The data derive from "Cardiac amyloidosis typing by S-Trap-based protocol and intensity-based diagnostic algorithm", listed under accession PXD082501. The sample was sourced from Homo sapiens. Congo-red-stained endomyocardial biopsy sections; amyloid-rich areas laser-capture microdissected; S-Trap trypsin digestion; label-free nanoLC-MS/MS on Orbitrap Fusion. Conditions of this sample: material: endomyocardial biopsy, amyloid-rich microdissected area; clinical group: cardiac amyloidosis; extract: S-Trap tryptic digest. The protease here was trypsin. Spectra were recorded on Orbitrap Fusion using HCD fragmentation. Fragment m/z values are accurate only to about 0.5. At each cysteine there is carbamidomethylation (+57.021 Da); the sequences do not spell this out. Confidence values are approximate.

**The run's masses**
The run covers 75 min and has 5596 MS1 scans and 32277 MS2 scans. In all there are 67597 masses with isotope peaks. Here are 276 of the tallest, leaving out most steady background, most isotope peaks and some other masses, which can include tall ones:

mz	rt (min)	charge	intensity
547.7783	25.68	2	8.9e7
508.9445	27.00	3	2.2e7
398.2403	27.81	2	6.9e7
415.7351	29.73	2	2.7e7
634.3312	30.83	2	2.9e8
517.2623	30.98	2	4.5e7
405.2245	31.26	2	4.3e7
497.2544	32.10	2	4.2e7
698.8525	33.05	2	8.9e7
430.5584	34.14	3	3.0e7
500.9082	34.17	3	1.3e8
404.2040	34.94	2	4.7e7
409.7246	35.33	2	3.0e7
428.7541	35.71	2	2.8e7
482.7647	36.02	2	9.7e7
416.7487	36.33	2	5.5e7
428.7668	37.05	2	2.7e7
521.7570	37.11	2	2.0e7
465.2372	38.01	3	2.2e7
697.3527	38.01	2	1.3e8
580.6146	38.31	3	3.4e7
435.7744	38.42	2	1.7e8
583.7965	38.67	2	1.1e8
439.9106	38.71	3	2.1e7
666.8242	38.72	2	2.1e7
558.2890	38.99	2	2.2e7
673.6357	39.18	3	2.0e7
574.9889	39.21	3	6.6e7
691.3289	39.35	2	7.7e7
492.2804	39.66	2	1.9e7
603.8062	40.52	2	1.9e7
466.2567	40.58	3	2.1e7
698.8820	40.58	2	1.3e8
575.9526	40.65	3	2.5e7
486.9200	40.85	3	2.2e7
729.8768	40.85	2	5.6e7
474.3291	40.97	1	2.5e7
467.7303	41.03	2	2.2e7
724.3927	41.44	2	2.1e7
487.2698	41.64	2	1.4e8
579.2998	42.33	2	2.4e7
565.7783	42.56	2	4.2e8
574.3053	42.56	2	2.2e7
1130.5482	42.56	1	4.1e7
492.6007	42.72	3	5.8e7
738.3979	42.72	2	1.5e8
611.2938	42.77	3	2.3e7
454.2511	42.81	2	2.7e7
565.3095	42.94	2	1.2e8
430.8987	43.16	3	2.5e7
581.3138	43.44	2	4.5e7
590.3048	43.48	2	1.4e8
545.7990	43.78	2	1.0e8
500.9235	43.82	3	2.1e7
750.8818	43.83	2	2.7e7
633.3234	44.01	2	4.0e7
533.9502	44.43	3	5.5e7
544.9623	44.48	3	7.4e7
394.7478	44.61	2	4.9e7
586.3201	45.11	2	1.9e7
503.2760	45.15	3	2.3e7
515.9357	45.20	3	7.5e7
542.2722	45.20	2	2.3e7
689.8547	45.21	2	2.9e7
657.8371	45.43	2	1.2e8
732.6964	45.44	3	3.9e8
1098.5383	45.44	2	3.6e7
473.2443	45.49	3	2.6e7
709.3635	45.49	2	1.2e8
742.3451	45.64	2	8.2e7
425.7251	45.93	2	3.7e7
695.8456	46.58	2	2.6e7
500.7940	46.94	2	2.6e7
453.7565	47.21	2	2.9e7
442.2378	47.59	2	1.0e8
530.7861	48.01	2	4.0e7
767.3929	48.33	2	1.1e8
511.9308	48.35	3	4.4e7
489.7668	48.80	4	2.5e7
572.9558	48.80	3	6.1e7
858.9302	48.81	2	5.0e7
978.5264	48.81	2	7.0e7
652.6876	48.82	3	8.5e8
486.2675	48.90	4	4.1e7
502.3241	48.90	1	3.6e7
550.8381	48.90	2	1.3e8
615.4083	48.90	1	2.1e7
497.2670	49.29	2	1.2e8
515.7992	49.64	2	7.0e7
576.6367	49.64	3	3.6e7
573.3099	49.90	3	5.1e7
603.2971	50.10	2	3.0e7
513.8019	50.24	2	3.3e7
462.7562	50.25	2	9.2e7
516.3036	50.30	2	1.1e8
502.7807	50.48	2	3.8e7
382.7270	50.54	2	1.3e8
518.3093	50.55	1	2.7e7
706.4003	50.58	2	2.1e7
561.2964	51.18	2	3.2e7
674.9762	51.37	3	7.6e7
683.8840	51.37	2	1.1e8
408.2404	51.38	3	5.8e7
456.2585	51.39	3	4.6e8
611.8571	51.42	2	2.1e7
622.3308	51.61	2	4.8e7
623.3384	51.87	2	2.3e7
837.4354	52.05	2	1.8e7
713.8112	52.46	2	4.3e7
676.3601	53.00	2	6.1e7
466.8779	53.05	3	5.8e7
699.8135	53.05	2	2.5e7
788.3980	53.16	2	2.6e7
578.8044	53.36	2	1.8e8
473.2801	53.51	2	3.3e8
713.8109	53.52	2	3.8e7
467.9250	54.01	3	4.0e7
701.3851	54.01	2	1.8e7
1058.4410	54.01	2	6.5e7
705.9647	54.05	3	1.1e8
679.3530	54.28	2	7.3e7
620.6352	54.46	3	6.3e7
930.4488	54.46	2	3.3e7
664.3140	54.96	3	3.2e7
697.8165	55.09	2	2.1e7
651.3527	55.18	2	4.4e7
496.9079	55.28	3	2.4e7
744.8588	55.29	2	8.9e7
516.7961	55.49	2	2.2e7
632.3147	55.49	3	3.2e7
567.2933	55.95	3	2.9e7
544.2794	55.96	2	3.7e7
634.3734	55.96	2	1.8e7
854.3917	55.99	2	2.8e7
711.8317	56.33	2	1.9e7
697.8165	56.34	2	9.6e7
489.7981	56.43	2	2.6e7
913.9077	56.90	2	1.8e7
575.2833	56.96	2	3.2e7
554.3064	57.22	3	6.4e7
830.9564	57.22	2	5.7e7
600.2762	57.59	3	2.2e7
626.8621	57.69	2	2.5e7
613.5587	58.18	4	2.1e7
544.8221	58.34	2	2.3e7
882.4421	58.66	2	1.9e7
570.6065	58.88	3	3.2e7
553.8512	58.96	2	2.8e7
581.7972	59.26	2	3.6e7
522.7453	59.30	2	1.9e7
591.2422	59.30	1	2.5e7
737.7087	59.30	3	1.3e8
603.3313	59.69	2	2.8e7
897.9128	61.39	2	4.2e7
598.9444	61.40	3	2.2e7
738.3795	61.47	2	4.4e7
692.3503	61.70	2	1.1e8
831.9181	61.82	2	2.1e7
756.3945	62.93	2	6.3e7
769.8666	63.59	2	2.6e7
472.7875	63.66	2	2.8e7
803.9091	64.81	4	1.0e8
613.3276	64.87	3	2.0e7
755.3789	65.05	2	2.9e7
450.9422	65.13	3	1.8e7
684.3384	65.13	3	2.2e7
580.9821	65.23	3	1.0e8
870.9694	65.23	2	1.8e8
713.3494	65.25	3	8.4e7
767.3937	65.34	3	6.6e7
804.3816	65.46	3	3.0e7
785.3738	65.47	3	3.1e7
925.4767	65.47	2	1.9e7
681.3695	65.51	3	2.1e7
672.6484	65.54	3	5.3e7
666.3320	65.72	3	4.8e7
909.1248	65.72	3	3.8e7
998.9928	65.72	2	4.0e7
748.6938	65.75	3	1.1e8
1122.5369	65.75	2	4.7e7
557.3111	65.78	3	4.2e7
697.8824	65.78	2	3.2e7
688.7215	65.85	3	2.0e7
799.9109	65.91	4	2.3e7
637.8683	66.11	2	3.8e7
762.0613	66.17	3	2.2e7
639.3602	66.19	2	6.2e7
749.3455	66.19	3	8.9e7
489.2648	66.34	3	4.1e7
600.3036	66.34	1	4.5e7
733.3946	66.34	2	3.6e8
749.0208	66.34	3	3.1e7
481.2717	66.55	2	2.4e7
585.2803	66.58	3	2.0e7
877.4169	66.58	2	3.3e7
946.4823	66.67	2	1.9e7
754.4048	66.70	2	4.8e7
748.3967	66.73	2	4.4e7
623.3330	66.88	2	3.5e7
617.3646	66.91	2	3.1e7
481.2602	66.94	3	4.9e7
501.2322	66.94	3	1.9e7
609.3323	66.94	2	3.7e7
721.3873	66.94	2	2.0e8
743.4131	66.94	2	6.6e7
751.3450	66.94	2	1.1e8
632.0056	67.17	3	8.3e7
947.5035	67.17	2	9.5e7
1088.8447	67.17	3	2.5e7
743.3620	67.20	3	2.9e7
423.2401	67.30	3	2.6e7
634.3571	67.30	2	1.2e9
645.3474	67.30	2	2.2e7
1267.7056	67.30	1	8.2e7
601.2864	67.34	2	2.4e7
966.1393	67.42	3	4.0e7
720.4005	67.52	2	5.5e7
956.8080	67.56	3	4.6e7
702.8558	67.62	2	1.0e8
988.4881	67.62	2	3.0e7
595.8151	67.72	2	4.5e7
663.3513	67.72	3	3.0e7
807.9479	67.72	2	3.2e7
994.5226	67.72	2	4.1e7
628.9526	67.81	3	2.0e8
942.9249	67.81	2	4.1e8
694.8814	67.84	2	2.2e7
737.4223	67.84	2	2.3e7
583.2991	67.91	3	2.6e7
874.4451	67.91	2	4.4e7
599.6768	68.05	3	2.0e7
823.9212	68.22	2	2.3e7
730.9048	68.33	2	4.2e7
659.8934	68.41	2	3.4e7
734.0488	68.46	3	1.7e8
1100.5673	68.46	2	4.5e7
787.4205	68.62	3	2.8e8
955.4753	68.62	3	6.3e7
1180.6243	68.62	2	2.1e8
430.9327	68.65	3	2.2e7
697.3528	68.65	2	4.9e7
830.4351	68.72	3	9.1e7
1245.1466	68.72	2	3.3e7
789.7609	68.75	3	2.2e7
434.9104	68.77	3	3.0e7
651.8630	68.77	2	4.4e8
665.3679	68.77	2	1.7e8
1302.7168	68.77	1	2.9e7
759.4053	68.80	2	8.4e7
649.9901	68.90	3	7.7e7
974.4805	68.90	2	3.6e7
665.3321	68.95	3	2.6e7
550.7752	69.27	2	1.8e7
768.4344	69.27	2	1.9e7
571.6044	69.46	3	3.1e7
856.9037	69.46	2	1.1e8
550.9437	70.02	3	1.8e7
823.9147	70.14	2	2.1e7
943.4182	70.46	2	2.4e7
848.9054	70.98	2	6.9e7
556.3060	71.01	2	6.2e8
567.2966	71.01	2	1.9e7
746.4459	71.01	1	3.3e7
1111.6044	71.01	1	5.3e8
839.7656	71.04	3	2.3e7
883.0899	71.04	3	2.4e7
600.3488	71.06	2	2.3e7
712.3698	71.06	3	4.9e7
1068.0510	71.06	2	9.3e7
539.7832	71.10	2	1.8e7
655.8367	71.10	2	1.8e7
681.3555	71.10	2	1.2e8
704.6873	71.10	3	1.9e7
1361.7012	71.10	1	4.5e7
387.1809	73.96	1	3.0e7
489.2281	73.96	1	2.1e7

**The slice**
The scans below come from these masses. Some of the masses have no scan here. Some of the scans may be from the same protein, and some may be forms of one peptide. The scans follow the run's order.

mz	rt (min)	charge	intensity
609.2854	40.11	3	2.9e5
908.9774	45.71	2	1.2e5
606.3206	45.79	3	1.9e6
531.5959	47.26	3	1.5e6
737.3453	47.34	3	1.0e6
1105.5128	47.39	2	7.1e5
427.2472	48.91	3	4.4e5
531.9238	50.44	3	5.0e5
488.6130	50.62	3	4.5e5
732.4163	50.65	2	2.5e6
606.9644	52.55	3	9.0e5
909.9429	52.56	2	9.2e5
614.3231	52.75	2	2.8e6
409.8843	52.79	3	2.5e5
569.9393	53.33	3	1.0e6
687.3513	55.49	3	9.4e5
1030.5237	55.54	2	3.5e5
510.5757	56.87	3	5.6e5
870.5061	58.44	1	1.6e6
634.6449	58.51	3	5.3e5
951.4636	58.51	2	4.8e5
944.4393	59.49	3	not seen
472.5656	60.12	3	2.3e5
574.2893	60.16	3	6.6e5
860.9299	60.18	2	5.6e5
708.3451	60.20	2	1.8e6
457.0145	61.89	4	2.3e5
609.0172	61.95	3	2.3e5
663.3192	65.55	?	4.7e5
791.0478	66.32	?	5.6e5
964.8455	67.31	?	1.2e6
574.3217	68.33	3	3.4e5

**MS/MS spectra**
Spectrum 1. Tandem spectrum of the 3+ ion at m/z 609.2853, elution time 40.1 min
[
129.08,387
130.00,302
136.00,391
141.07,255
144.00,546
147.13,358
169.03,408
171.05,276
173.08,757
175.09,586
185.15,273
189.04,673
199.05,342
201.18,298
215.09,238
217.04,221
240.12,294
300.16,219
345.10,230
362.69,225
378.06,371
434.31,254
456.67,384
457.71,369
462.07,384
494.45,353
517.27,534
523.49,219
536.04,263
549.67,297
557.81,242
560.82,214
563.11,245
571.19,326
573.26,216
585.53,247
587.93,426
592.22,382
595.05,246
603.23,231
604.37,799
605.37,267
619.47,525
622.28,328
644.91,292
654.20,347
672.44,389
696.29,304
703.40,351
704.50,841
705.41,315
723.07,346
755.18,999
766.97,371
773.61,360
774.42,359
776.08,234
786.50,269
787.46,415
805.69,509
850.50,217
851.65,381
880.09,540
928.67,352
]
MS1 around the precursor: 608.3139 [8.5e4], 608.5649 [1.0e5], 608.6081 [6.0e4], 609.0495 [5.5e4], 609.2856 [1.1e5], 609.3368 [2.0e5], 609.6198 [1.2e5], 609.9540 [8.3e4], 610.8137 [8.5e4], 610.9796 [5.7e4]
Candidate sequences:
- DTTTTTW[Dioxidation]HM[Oxidation]VSATVAR 0.90
Protein: Titin (TTN, Q8WZ42)
Fragment ions: 175.09 (y1); 345.10 (y3); 517.27 (y5); 604.37 (y6); 703.40 (y7); 850.50 (y8); 494.45 (y9++); 654.20 (y11++); 704.50 (y12++); 755.18 (y13++); 805.69 (y14++); 571.19 (y15+++); 217.04 (b2); 644.91 (y11-H2O++); 300.16 (b3-H2O); 189.04 (a2); 605.37 (y6 M+1)

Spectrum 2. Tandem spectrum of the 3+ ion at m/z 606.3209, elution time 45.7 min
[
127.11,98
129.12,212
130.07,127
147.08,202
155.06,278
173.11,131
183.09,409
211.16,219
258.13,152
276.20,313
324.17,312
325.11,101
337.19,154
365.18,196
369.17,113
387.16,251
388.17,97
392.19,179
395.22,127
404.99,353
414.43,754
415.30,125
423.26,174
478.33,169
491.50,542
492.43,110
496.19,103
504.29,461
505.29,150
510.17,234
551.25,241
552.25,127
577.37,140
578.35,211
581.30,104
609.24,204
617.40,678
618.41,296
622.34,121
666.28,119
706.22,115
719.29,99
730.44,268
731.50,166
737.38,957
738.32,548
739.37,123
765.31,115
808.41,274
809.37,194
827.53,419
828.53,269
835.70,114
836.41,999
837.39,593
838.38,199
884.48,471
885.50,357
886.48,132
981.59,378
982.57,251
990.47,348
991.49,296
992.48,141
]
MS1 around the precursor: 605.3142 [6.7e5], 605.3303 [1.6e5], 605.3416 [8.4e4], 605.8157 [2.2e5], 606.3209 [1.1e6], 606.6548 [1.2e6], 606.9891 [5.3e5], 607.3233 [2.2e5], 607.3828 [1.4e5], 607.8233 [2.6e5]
Candidate sequences:
- AGVGEHADVPGPIIVEEK 0.99
Protein: Titin (TTN, Q8WZ42)
Fragment ions: 147.08 (y1); 276.20 (y2); 504.29 (y4); 617.40 (y5); 730.44 (y6); 827.53 (y7); 414.43 (y7++); 884.48 (y8); 981.59 (y9); 491.50 (y9++); 129.12 (b2); 551.25 (b6); 622.34 (b7); 737.38 (b8); 369.17 (b8++); 836.41 (b9); 990.47 (b11); 258.13 (y2-H2O); 719.29 (b8-H2O); 505.29 (y4 M+1); 618.41 (y5 M+1); 731.50 (y6 M+1); 738.32 (b8 M+1); 828.53 (y7 M+1); 837.39 (b9 M+1); 982.57 (y9 M+1)

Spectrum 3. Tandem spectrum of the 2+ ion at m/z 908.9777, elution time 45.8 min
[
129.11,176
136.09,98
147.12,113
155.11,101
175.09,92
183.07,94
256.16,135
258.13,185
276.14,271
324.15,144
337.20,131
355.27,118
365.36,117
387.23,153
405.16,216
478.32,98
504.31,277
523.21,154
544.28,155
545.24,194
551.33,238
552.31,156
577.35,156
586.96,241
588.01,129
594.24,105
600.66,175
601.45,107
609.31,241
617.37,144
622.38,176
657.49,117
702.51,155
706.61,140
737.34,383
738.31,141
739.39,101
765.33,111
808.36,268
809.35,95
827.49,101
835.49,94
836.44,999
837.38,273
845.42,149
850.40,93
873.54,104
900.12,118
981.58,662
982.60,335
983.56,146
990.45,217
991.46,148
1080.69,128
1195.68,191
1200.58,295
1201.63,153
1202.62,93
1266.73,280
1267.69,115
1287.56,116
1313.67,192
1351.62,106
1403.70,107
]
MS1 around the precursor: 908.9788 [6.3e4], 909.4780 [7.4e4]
Same neutral mass as scan 2, at another charge and at about the same time. Recurring here: that scan's b9, b11, y1, y2, y4, y5, y7 and y9.
Candidate sequences:
- AGVGEHADVPGPIIVEEK 0.99
Protein: Titin (TTN, Q8WZ42)
Fragment ions: 147.12 (y1); 276.14 (y2); 405.16 (y3); 504.31 (y4); 617.37 (y5); 827.49 (y7); 981.58 (y9); 1080.69 (y10); 1195.68 (y11); 1266.73 (y12); 1403.70 (y13); 702.51 (y13++); 873.54 (y17++); 129.11 (b2); 551.33 (b6); 622.38 (b7); 737.34 (b8); 836.44 (b9); 990.45 (b11); 1200.58 (b13); 1313.67 (b14); 657.49 (b14++); 258.13 (y2-H2O); 387.23 (y3-H2O); 523.21 (a6); 594.24 (a7); 900.12 (precursor-H2O++); 738.31 (b8 M+1); 837.38 (b9 M+1); 982.60 (y9 M+1); 991.46 (b11 M+1); 1201.63 (b13 M+1); 1267.69 (y12 M+1)

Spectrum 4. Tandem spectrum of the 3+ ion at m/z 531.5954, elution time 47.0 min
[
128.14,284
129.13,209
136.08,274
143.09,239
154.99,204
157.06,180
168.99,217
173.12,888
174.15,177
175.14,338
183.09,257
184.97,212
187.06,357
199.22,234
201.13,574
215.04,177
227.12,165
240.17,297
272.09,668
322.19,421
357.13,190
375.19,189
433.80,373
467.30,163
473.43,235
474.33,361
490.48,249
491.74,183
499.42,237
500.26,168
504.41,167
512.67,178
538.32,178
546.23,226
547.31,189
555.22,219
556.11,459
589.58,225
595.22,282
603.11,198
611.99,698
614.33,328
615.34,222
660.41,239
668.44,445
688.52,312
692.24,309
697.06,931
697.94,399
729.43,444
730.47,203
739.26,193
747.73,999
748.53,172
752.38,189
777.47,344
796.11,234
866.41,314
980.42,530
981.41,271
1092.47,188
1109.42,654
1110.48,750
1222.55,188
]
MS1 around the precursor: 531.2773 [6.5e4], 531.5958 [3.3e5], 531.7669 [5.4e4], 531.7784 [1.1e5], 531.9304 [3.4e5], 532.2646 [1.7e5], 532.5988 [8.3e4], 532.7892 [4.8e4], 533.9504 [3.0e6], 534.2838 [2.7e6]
Candidate sequences:
- VTGLIENHDYEFR 0.99
Protein: Titin (TTN, Q8WZ42)
Fragment ions: 175.14 (y1); 322.19 (y2); 614.33 (y4); 729.43 (y5); 866.41 (y6); 433.80 (y6++); 980.42 (y7); 1109.42 (y8); 555.22 (y8++); 1222.55 (y9); 611.99 (y9++); 668.44 (y10++); 697.06 (y11++); 747.73 (y12++); 201.13 (b2); 490.48 (b9++); 157.06 (y1-H2O); 1092.47 (y8-NH3); 546.23 (y8-H2O++); 183.09 (b2-H2O); 240.17 (b3-H2O); 173.12 (a2); 136.08 (Y immonium); 730.47 (y5 M+1); 981.41 (y7 M+1)

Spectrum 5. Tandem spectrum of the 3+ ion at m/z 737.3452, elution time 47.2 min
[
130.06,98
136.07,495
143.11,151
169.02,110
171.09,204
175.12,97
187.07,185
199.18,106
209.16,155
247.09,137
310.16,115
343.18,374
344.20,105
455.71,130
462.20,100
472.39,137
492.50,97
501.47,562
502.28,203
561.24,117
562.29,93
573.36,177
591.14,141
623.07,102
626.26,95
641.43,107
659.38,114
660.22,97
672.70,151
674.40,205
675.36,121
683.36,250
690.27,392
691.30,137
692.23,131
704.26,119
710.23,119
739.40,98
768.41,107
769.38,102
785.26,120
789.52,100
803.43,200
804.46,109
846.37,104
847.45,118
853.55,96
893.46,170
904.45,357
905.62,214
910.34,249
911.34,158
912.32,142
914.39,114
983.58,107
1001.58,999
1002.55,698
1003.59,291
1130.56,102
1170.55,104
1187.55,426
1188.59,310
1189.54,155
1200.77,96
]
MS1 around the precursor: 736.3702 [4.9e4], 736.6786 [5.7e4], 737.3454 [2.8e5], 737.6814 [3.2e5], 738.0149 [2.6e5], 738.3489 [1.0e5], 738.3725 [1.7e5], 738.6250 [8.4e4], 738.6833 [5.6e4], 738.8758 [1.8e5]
Candidate sequences:
- VM[Oxidation]AENEYGIGEPTETTEPVK 0.99
Protein: Titin (TTN, Q8WZ42)
Fragment ions: 343.18 (y3); 472.39 (y4); 573.36 (y5); 674.40 (y6); 803.43 (y7); 904.45 (y8); 1001.58 (y9); 501.47 (y9++); 1130.56 (y10); 1187.55 (y11); 247.09 (b2); 561.24 (b5); 690.27 (b6); 910.34 (b8); 704.26 (b13++); 130.06 (y1-NH3); 1170.55 (y11-NH3); 136.07 (Y immonium); 691.30 (b6 M+1); 804.46 (y7 M+1); 905.62 (y8 M+1); 911.34 (b8 M+1); 1002.55 (y9 M+1); 1188.59 (y11 M+1)

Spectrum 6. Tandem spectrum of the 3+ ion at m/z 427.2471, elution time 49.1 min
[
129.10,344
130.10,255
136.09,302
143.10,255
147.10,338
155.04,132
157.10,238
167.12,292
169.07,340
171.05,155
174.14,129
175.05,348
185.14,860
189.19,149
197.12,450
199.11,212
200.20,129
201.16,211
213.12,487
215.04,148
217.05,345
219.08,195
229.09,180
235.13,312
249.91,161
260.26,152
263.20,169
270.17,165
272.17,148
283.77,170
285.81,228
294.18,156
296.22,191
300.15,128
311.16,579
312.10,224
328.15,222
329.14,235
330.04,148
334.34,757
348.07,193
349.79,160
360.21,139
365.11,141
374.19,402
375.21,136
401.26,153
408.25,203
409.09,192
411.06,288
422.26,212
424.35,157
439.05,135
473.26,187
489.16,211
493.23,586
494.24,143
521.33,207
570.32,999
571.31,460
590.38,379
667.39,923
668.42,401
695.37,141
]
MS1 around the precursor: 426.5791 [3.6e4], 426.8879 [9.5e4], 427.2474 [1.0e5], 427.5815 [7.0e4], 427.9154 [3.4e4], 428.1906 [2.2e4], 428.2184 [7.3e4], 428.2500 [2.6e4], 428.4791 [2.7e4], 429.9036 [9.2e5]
Candidate sequences:
- VLDTPSPPVNLK 0.99
Protein: Titin (TTN, Q8WZ42)
Fragment ions: 147.10 (y1); 260.26 (y2); 374.19 (y3); 473.26 (y4); 570.32 (y5); 285.81 (y5++); 667.39 (y6); 334.34 (y6++); 213.12 (b2); 328.15 (b3); 129.10 (y1-H2O); 185.14 (a2); 300.15 (a3); 375.21 (y3 M+1); 571.31 (y5 M+1); 668.42 (y6 M+1)

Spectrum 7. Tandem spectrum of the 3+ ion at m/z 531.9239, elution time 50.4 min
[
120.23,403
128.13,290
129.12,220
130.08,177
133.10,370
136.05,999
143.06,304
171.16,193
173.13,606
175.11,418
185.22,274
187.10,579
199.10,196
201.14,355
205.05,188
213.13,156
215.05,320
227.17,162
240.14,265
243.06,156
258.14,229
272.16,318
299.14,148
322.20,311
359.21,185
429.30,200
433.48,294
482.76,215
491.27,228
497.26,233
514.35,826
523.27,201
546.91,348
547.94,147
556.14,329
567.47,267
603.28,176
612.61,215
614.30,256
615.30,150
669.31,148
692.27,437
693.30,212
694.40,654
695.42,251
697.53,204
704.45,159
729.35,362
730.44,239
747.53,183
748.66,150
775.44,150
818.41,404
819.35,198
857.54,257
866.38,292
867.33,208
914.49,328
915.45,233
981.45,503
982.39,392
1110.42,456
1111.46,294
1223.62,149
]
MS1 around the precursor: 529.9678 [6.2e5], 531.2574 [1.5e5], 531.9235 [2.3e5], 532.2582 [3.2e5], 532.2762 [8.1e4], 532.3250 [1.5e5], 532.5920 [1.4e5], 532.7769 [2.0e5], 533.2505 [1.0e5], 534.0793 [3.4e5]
Relative to scan 4, this peptide measures about 0.99 Da heavier. Shared peaks include scan 4's b2, y1, y2, y4, y5, y6 and y11++.
Candidate sequences:
- VTGLIEN[Deamidated]HDYEFR 0.98
Protein: Titin (TTN, Q8WZ42)
Fragment ions: 175.11 (y1); 322.20 (y2); 614.30 (y4); 729.35 (y5); 866.38 (y6); 981.45 (y7); 1110.42 (y8); 556.14 (y8++); 1223.62 (y9); 612.61 (y9++); 669.31 (y10++); 697.53 (y11++); 201.14 (b2); 258.14 (b3); 433.48 (b8++); 603.28 (y9-H2O++); 240.14 (b3-H2O); 173.13 (a2); 120.23 (F immonium); 136.05 (Y immonium); 867.33 (y6 M+1); 982.39 (y7 M+1); 1111.46 (y8 M+1)

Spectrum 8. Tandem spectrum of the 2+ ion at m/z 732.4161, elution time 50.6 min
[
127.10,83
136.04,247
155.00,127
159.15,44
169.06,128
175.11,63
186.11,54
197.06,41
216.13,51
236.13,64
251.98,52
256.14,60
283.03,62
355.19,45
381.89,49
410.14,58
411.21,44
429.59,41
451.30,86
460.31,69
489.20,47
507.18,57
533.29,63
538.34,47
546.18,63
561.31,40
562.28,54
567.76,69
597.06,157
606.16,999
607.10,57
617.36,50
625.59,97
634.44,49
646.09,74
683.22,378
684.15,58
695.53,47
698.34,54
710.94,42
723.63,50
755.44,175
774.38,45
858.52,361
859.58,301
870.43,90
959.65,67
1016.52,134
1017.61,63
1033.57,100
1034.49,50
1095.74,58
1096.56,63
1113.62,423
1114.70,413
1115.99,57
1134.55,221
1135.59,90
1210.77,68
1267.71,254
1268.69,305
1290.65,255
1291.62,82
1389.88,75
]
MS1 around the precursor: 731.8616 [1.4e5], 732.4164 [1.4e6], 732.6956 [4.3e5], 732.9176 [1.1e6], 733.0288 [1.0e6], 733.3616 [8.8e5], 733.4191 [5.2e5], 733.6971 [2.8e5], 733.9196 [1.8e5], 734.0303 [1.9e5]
Candidate sequences:
- VPGPPGTPVVTLSSR 0.99
Protein: Titin (TTN, Q8WZ42)
Fragment ions: 175.11 (y1); 858.52 (y8); 959.65 (y9); 1016.52 (y10); 1113.62 (y11); 1210.77 (y12); 1267.71 (y13); 634.44 (y13++); 683.22 (y14++); 197.06 (b2); 1095.74 (y11-H2O); 1096.56 (y11-NH3); 597.06 (y12-H2O++); 625.59 (y13-H2O++); 236.13 (b3-H2O); 169.06 (a2); 606.16 (y12++ or b7); 1017.61 (y10 M+1)

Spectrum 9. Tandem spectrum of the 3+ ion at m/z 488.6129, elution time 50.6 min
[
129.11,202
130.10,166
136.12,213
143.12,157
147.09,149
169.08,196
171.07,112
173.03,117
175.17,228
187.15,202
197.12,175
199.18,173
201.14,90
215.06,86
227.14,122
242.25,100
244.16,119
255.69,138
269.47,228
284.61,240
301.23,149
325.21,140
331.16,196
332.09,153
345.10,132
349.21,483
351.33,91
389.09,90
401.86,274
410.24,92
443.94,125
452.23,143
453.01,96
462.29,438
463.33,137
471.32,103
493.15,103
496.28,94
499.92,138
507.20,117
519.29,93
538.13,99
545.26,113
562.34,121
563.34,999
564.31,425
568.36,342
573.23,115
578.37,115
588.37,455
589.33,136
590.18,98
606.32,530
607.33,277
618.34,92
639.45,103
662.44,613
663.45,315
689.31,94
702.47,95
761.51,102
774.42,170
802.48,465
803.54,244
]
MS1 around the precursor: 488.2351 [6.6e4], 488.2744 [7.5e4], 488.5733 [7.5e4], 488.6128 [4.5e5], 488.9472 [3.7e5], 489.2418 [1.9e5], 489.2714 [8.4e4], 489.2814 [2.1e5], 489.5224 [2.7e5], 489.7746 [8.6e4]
Candidate sequences:
- VPGPPGTPVVTLSSR 0.99
Protein: Titin (TTN, Q8WZ42)
Fragment ions: 175.17 (y1); 349.21 (y3); 462.29 (y4); 563.34 (y5); 662.44 (y6); 761.51 (y7); 197.12 (b2); 802.48 (b9); 401.86 (b9++); 244.16 (y2-H2O); 331.16 (y3-H2O); 588.37 (b7-H2O); 606.32 (b7 or y12++); 463.33 (y4 M+1); 564.31 (y5 M+1); 589.33 (b7-H2O M+1); 663.45 (y6 M+1); 803.54 (b9 M+1)

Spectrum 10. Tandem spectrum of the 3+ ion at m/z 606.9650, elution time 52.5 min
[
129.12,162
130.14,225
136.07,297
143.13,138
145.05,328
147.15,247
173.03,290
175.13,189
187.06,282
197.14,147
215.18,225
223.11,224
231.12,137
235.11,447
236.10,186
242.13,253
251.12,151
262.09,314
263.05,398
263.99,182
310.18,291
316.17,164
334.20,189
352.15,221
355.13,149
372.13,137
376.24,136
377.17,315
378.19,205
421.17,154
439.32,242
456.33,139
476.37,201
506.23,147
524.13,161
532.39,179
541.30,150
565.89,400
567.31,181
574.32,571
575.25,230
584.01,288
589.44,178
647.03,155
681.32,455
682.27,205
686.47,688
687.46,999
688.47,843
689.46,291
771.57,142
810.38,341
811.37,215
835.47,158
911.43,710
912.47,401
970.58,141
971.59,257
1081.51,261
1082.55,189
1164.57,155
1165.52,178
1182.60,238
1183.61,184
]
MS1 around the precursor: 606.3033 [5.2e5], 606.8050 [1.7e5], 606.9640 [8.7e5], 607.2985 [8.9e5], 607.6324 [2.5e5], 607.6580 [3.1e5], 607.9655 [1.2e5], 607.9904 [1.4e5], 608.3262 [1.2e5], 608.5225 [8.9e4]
Candidate sequences:
- ATSYTITGLTENQEYK 0.99
Protein: Titin (TTN, Q8WZ42)
Fragment ions: 147.15 (y1); 310.18 (y2); 439.32 (y3); 567.31 (y4); 681.32 (y5); 810.38 (y6); 911.43 (y7); 456.33 (y7++); 1081.51 (y9); 541.30 (y9++); 1182.60 (y10); 173.03 (b2); 524.13 (b5); 129.12 (y1-H2O); 130.14 (y1-NH3); 421.17 (y3-H2O); 532.39 (y9-H2O++); 1164.57 (y10-H2O); 1165.52 (y10-NH3); 771.57 (y13-H2O++); 242.13 (b3-H2O); 506.23 (b5-H2O); 145.05 (a2); 136.07 (Y immonium); 682.27 (y5 M+1); 811.37 (y6 M+1); 912.47 (y7 M+1); 1082.55 (y9 M+1); 1183.61 (y10 M+1)

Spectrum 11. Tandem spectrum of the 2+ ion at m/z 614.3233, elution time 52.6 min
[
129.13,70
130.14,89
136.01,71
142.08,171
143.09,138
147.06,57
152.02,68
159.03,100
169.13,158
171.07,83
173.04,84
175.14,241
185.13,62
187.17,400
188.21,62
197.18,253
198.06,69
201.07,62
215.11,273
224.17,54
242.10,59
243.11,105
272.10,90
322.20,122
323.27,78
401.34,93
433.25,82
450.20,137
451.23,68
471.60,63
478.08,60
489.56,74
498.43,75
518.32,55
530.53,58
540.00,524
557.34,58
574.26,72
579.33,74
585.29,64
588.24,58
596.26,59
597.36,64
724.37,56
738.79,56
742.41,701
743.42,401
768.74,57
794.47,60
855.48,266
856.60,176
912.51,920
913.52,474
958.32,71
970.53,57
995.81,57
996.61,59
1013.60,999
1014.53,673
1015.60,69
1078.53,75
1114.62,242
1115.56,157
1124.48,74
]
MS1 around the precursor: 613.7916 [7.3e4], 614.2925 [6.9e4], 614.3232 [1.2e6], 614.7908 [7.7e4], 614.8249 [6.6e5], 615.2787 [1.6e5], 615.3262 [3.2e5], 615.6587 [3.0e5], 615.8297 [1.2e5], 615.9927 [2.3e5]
Candidate sequences:
- LTTGLEYQFR 0.99
Protein: Titin (TTN, Q8WZ42)
Fragment ions: 175.14 (y1); 322.20 (y2); 450.20 (y3); 742.41 (y5); 855.48 (y6); 912.51 (y7); 1013.60 (y8); 1114.62 (y9); 215.11 (b2); 433.25 (y3-NH3); 596.26 (y4-NH3); 724.37 (y5-H2O); 996.61 (y8-NH3); 197.18 (b2-H2O); 597.36 (b6-H2O); 187.17 (a2); 136.01 (Y immonium); 743.42 (y5 M+1); 856.60 (y6 M+1); 913.52 (y7 M+1); 1014.53 (y8 M+1); 1115.56 (y9 M+1)

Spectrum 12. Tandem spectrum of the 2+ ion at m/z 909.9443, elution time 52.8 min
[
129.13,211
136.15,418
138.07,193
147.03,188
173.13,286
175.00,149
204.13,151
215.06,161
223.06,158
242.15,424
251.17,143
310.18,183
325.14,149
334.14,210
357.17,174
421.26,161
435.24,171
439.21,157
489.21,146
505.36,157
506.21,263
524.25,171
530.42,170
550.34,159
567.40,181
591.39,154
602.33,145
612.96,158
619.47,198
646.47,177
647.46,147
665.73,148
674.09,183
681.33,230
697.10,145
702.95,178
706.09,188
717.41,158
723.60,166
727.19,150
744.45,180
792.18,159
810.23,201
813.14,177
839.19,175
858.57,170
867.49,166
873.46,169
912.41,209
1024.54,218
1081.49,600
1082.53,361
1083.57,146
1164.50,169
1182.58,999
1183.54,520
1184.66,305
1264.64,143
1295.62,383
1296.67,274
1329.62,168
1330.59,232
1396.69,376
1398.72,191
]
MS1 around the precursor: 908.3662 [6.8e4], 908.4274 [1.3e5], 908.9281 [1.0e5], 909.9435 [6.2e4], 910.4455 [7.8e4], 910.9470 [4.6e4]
The same neutral mass as scan 10, at another charge and at about the same time. Recurring here: scan 10's y1, y2, y3, y4, y5, y6, y9 and y10.
Candidate sequences:
- ATSYTITGLTENQEYK 0.99
Protein: Titin (TTN, Q8WZ42)
Fragment ions: 147.03 (y1); 310.18 (y2); 439.21 (y3); 567.40 (y4); 681.33 (y5); 810.23 (y6); 1024.54 (y8); 1081.49 (y9); 1182.58 (y10); 1295.62 (y11); 1396.69 (y12); 173.13 (b2); 524.25 (b5); 129.13 (y1-H2O); 421.26 (y3-H2O); 550.34 (y4-NH3); 242.15 (b3-H2O); 506.21 (b5-H2O); 136.15 (Y immonium); 1082.53 (y9 M+1); 1183.54 (y10 M+1); 1296.67 (y11 M+1)

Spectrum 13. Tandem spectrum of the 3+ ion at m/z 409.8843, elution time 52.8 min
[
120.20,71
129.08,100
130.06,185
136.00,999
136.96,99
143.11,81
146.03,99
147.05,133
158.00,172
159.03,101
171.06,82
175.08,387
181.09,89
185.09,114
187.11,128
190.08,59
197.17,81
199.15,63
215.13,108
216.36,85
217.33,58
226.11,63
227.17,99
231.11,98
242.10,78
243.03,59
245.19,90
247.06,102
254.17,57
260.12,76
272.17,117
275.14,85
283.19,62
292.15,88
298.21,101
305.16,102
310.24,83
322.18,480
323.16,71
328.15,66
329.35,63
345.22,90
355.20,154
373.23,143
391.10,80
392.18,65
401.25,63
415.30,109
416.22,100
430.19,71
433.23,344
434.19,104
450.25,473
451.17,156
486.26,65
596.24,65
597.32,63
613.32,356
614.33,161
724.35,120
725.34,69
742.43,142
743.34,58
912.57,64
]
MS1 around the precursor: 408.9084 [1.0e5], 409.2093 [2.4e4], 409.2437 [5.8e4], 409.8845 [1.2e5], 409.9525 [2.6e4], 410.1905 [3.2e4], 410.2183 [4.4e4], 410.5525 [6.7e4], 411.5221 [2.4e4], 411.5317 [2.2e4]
The same neutral mass as scan 11, at another charge and at about the same time. The peaks in common include that scan's b2, y1, y2, y3, y5 and y7.
Candidate sequences:
- LTTGLEYQFR 0.99
Protein: Titin (TTN, Q8WZ42)
Fragment ions: 175.08 (y1); 322.18 (y2); 450.25 (y3); 613.32 (y4); 742.43 (y5); 912.57 (y7); 215.13 (b2); 373.23 (b4); 486.26 (b5); 305.16 (y2-NH3); 433.23 (y3-NH3); 596.24 (y4-NH3); 724.35 (y5-H2O); 197.17 (b2-H2O); 298.21 (b3-H2O); 355.20 (b4-H2O); 187.11 (a2); 345.22 (a4); 120.20 (F immonium); 136.00 (Y immonium); 434.19 (y3-NH3 M+1); 451.17 (y3 M+1); 614.33 (y4 M+1); 743.34 (y5 M+1)

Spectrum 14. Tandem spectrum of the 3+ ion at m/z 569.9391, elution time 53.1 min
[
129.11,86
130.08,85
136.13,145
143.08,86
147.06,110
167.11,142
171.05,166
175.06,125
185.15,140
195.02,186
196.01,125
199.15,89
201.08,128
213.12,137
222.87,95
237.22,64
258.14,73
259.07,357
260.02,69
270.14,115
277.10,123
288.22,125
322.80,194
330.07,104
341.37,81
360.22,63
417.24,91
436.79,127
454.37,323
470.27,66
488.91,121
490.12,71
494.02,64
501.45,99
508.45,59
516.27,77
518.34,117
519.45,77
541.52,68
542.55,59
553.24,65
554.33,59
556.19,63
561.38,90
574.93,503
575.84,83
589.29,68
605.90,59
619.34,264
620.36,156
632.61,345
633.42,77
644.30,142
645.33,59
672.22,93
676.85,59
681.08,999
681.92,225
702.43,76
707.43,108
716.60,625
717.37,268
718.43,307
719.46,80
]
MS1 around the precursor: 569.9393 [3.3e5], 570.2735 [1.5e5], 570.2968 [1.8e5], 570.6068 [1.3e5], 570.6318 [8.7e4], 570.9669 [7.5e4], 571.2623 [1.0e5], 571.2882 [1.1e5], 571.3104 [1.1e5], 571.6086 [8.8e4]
Candidate sequences:
- EM[Oxidation]APDFELDAELRR 0.99
Protein: Titin (TTN, Q8WZ42)
Fragment ions: 175.06 (y1); 644.30 (y5); 322.80 (y5++); 436.79 (y7++); 501.45 (y8++); 574.93 (y9++); 681.08 (y11++); 454.37 (y11+++); 716.60 (y12++); 277.10 (b2); 259.07 (b2-H2O); 330.07 (b3-H2O); 632.61 (y10++ or b11++); 707.43 (b6 or y12-H2O++); 645.33 (y5 M+1)

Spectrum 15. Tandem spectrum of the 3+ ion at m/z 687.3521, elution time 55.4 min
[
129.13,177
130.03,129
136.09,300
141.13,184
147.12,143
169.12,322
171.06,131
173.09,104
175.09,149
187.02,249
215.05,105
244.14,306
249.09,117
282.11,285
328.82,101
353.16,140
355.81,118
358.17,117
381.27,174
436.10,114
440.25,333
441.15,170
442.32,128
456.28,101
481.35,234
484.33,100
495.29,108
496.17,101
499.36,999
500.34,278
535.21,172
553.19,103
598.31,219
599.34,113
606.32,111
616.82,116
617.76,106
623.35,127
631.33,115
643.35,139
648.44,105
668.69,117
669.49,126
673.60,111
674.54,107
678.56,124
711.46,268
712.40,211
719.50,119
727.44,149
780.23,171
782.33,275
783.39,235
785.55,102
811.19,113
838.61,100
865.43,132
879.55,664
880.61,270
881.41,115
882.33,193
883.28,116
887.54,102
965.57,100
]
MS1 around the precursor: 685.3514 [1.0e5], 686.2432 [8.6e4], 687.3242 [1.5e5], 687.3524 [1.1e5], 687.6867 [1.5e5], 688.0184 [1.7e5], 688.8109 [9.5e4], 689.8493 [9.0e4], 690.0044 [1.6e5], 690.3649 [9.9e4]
Candidate sequences:
- IYAM[Oxidation]NSEGLGEPALVPGTPK 0.99
Protein: Titin (TTN, Q8WZ42)
Fragment ions: 147.12 (y1); 244.14 (y2); 173.09 (y3++); 499.36 (y5); 598.31 (y6); 711.46 (y7); 782.33 (y8); 879.55 (y9); 440.25 (y9++); 495.29 (b4); 882.33 (b8); 129.13 (y1-H2O); 249.09 (a2); 136.09 (Y immonium); 500.34 (y5 M+1); 599.34 (y6 M+1); 880.61 (y9 M+1); 883.28 (b8 M+1)

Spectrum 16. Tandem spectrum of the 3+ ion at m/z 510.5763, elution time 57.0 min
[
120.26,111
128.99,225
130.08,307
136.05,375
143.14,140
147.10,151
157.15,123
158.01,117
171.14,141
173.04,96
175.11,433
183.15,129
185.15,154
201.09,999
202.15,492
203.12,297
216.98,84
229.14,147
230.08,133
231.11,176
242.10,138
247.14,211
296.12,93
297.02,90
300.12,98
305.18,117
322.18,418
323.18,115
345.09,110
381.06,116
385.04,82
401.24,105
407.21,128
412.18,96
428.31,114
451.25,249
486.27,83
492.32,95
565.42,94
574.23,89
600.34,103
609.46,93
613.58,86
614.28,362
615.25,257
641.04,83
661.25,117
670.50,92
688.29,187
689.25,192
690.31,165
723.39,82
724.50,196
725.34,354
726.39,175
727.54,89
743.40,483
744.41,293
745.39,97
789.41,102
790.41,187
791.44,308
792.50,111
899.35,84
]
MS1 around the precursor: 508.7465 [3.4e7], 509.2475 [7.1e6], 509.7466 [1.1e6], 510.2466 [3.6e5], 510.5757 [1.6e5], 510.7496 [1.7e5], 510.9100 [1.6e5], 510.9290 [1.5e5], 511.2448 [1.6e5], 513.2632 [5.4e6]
Candidate sequences:
- TTGLEEGVEYEFR 0.99
Protein: Titin (TTN, Q8WZ42)
Fragment ions: 175.11 (y1); 322.18 (y2); 451.25 (y3); 614.28 (y4); 743.40 (y5); 899.35 (y7); 688.29 (b7); 157.15 (y1-H2O); 305.18 (y2-NH3); 725.34 (y5-H2O); 242.10 (b3-H2O); 136.05 (Y immonium); 726.39 (y5-H2O M+1); 744.41 (y5 M+1)

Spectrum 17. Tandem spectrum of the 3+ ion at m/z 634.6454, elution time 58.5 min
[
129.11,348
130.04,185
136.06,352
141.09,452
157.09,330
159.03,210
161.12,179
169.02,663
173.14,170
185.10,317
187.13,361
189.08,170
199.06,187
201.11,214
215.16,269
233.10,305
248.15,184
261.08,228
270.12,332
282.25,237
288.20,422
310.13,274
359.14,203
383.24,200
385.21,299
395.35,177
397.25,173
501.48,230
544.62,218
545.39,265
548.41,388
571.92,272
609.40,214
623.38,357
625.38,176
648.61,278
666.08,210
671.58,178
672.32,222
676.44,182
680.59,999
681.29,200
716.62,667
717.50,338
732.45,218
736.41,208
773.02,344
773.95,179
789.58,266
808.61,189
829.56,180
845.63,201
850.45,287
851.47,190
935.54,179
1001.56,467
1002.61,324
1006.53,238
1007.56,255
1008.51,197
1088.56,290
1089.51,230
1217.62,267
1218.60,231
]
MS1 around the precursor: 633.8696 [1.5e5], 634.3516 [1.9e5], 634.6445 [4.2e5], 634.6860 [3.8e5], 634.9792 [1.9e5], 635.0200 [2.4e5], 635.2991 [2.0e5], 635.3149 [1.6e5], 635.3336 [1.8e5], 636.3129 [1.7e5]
Candidate sequences:
- ASEAPSPPDSLNIM[Oxidation]DITK 0.90
Protein: Titin (TTN, Q8WZ42)
Fragment ions: 248.15 (y2); 623.38 (y5); 736.41 (y6); 850.45 (y7); 680.59 (y12++); 159.03 (b2); 288.20 (b3); 359.14 (b4); 129.11 (y1-H2O); 671.58 (y12-H2O++); 141.09 (b2-H2O); 270.12 (b3-H2O); 851.47 (y7 M+1)

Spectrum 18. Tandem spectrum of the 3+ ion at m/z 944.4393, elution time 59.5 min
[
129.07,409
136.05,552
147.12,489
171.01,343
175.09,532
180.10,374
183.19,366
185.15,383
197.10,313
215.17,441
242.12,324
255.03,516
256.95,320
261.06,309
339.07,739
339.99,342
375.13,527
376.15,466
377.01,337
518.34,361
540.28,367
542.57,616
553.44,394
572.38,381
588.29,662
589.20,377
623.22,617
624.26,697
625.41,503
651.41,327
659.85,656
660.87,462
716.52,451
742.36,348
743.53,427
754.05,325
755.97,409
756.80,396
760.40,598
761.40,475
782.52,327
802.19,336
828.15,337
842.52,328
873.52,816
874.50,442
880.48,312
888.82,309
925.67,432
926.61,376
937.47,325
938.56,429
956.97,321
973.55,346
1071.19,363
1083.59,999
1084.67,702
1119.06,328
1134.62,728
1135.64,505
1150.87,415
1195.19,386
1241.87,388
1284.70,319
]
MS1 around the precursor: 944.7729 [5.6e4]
Candidate sequences:
- DSM[Oxidation]TISW[Dioxidation]HEPLSDGGSPILGYHVER 0.80
Protein: Titin (TTN, Q8WZ42), if the peptide is right
Fragment ions: 175.09 (y1); 540.28 (y4); 760.40 (y6); 873.52 (y7); 1083.59 (y9); 1284.70 (y12); 1134.62 (y20++); 1241.87 (y22++); 938.56 (precursor-H2O+++); 136.05 (Y immonium); 874.50 (y7 M+1); 1084.67 (y9 M+1)

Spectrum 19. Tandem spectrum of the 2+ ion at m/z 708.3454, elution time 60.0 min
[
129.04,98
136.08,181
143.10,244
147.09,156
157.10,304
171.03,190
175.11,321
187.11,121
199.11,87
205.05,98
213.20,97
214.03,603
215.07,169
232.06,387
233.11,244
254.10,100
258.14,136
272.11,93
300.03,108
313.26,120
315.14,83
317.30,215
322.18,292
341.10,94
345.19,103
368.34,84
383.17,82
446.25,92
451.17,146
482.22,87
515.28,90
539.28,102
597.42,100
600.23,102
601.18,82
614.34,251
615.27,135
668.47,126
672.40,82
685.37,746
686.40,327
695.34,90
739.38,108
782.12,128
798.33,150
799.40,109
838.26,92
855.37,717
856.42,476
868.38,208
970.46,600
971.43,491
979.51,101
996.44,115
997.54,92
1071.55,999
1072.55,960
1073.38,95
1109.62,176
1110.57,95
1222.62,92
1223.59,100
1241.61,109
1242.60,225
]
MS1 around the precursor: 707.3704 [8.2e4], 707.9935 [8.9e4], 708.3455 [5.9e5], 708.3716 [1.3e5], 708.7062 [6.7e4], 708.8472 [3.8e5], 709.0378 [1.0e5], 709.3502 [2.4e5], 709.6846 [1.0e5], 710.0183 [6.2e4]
Candidate sequences:
- SSGLTDGIAYEFR 0.99
Protein: Titin (TTN, Q8WZ42)
Fragment ions: 322.18 (y2); 451.17 (y3); 614.34 (y4); 685.37 (y5); 798.33 (y6); 855.37 (y7); 970.46 (y8); 1071.55 (y9); 232.06 (b3); 345.19 (b4); 446.25 (b5); 214.03 (b3-H2O); 600.23 (b7-H2O); 147.09 (a2); 157.10 (b2-H2O or y1-H2O); 175.11 (y1 or b2); 1223.59 (b12-H2O or y11-H2O); 1241.61 (y11 or b12); 136.08 (Y immonium); 615.27 (y4 M+1); 686.40 (y5 M+1); 856.42 (y7 M+1)

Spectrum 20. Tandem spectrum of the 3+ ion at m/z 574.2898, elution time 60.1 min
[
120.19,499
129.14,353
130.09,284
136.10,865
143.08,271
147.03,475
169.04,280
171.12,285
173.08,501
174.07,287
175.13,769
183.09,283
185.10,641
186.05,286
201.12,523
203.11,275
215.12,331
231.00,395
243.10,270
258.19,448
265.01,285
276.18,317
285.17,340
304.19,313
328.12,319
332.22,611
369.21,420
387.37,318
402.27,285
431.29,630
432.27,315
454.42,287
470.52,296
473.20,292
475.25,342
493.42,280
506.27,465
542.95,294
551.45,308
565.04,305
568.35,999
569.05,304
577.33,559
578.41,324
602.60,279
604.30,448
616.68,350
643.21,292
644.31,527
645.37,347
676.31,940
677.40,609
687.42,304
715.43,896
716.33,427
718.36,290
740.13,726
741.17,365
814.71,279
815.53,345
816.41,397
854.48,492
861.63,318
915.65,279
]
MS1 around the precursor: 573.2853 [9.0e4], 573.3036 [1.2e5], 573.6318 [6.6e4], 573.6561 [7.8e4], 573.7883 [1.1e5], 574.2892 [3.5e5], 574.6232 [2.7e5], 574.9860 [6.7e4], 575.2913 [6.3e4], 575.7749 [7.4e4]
Candidate sequences:
- DDGGQYGITVANVVGQK 0.99
Protein: Titin (TTN, Q8WZ42)
Fragment ions: 147.03 (y1); 332.22 (y3); 431.29 (y4); 644.31 (y6); 715.43 (y7); 915.65 (y9); 231.00 (b2); 473.20 (b5); 454.42 (b9++); 203.11 (a2); 568.35 (precursor-H2O+++); 136.10 (Y immonium); 716.33 (y7 M+1)

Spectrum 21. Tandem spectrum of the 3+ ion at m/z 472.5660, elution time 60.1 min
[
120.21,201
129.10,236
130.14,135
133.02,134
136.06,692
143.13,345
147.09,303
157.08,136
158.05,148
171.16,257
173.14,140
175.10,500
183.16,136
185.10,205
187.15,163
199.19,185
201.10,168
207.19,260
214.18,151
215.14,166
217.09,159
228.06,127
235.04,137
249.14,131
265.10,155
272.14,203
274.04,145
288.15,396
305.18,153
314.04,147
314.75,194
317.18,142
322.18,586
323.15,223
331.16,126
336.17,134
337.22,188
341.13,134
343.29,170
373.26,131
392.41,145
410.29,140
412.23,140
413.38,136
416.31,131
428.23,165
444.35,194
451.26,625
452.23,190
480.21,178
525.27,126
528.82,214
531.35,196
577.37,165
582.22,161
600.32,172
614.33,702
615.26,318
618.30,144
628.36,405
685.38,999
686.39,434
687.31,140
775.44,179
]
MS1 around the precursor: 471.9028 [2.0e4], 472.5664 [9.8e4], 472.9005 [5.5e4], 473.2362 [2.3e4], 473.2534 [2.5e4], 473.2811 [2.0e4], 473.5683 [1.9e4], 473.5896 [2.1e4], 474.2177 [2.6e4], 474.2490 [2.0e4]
Same neutral mass as scan 19, at another charge and at about the same time. The peaks in common include scan 19's y2, y3, y4 and y5.
Candidate sequences:
- SSGLTDGIAYEFR 0.99
Protein: Titin (TTN, Q8WZ42)
Fragment ions: 322.18 (y2); 451.26 (y3); 614.33 (y4); 685.38 (y5); 343.29 (y5++); 618.30 (b7); 305.18 (y2-NH3); 600.32 (b7-H2O); 147.09 (a2); 317.18 (a4); 157.08 (b2-H2O or y1-H2O); 175.10 (y1 or b2); 428.23 (y7++ or b5-H2O); 120.21 (F immonium); 136.06 (Y immonium); 452.23 (y3 M+1); 615.26 (y4 M+1); 686.39 (y5 M+1)

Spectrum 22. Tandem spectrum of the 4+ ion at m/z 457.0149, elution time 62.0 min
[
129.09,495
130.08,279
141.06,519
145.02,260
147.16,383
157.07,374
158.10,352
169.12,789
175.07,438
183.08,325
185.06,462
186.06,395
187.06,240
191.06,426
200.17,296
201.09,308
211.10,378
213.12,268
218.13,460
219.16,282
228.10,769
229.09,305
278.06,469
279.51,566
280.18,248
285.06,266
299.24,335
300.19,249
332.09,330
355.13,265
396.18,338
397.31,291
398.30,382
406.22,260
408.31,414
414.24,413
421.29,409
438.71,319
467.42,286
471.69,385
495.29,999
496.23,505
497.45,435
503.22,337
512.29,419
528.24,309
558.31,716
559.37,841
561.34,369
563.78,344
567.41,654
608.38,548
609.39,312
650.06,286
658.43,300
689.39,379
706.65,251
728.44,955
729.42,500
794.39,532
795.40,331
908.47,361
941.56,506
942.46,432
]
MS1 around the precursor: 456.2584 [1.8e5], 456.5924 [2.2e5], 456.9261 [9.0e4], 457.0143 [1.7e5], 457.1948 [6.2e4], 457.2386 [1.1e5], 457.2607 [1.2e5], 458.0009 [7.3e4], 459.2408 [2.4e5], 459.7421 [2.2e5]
Candidate sequences:
- INADIAGRPLPVISW[Trp->Kynurenin]AK 0.90
Protein: Titin (TTN, Q8WZ42)
Fragment ions: 147.16 (y1); 218.13 (y2); 408.31 (y3); 495.29 (y4); 608.38 (y5); 650.06 (y12++); 706.65 (y13++); 228.10 (b2); 299.24 (b3); 414.24 (b4); 406.22 (b8++); 908.47 (b9); 129.09 (y1-H2O); 200.17 (a2 or y2-H2O)

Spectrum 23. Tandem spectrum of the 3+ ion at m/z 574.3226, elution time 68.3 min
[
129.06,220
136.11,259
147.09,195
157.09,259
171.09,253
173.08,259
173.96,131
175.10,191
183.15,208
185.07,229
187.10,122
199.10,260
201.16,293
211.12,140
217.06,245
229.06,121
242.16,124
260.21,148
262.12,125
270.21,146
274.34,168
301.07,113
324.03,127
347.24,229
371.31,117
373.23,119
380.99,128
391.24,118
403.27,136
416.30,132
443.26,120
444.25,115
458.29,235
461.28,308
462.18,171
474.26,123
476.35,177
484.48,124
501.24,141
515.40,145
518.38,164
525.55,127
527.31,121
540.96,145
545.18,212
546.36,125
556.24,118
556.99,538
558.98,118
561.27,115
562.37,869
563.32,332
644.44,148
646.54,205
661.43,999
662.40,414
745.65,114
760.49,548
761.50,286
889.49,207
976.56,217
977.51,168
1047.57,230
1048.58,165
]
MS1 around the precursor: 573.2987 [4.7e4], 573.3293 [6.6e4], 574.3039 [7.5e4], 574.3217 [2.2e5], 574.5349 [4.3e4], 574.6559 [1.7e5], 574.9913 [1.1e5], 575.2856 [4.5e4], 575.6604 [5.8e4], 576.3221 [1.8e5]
Candidate sequences:
- LAW[Trp->Kynurenin]TVVASEVVTNSLK 0.75
Protein: Titin (TTN, Q8WZ42), if the peptide is right
Fragment ions: 147.09 (y1); 260.21 (y2); 347.24 (y3); 461.28 (y4); 562.37 (y5); 661.43 (y6); 760.49 (y7); 889.49 (y8); 976.56 (y9); 1047.57 (y10); 185.07 (b2); 476.35 (b4); 129.06 (y1-H2O); 242.16 (y2-H2O); 443.26 (y4-H2O); 458.29 (b4-H2O); 157.09 (a2); 563.32 (y5 M+1); 662.40 (y6 M+1); 761.50 (y7 M+1); 977.51 (y9 M+1); 1048.58 (y10 M+1)

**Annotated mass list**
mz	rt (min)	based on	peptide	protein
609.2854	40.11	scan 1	DTTTTTW[Dioxidation]HM[Oxidation]VSATVAR	TTN
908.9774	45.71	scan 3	AGVGEHADVPGPIIVEEK	TTN
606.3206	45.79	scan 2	AGVGEHADVPGPIIVEEK	TTN
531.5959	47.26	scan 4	VTGLIENHDYEFR	TTN
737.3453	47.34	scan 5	VM[Oxidation]AENEYGIGEPTETTEPVK	TTN
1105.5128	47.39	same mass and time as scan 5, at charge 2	VM[Oxidation]AENEYGIGEPTETTEPVK	TTN
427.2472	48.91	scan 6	VLDTPSPPVNLK	TTN
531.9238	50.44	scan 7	VTGLIEN[Deamidated]HDYEFR	TTN
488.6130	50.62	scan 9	VPGPPGTPVVTLSSR	TTN
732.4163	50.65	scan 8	VPGPPGTPVVTLSSR	TTN
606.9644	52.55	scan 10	ATSYTITGLTENQEYK	TTN
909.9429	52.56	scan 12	ATSYTITGLTENQEYK	TTN
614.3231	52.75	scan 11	LTTGLEYQFR	TTN
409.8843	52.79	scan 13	LTTGLEYQFR	TTN
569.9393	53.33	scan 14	EM[Oxidation]APDFELDAELRR	TTN
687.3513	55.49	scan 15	IYAM[Oxidation]NSEGLGEPALVPGTPK	TTN
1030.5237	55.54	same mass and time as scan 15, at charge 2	IYAM[Oxidation]NSEGLGEPALVPGTPK	TTN
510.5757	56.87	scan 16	TTGLEEGVEYEFR	TTN
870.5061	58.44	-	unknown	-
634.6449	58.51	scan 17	ASEAPSPPDSLNIM[Oxidation]DITK	TTN
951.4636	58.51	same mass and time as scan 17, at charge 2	ASEAPSPPDSLNIM[Oxidation]DITK	TTN
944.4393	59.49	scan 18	DSM[Oxidation]TISW[Dioxidation]HEPLSDGGSPILGYHVER (uncertain)	TTN, if the peptide is right
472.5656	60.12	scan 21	SSGLTDGIAYEFR	TTN
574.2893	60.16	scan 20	DDGGQYGITVANVVGQK	TTN
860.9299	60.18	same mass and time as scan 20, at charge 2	DDGGQYGITVANVVGQK	TTN
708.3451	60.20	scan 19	SSGLTDGIAYEFR	TTN
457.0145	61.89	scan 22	INADIAGRPLPVISW[Trp->Kynurenin]AK	TTN
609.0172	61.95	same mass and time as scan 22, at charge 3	INADIAGRPLPVISW[Trp->Kynurenin]AK	TTN
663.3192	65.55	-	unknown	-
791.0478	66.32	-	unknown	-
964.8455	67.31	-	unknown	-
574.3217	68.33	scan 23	LAW[Trp->Kynurenin]TVVASEVVTNSLK (uncertain)	TTN, if the peptide is right

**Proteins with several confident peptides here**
- Scans 1, 2, 3, 4, 5, 6, 7, 8, 9, 10, 11, 12, 13, 14, 15, 16, 17, 19, 20, 21 and 22: 15 peptides of Titin (TTN, Q8WZ42). These scans cover residues 21698-21711, 21868-21905, 22150-22159, 22247-22259, 22740-22755, 22758-22777, 23267-23281, 23329-23341, 23725-23737, 23846-23863, 23957-23968, 24222-24238, 25373-25388 and 26736-26752 of its 34350 residues. Scans 18 and 23 may belong here too.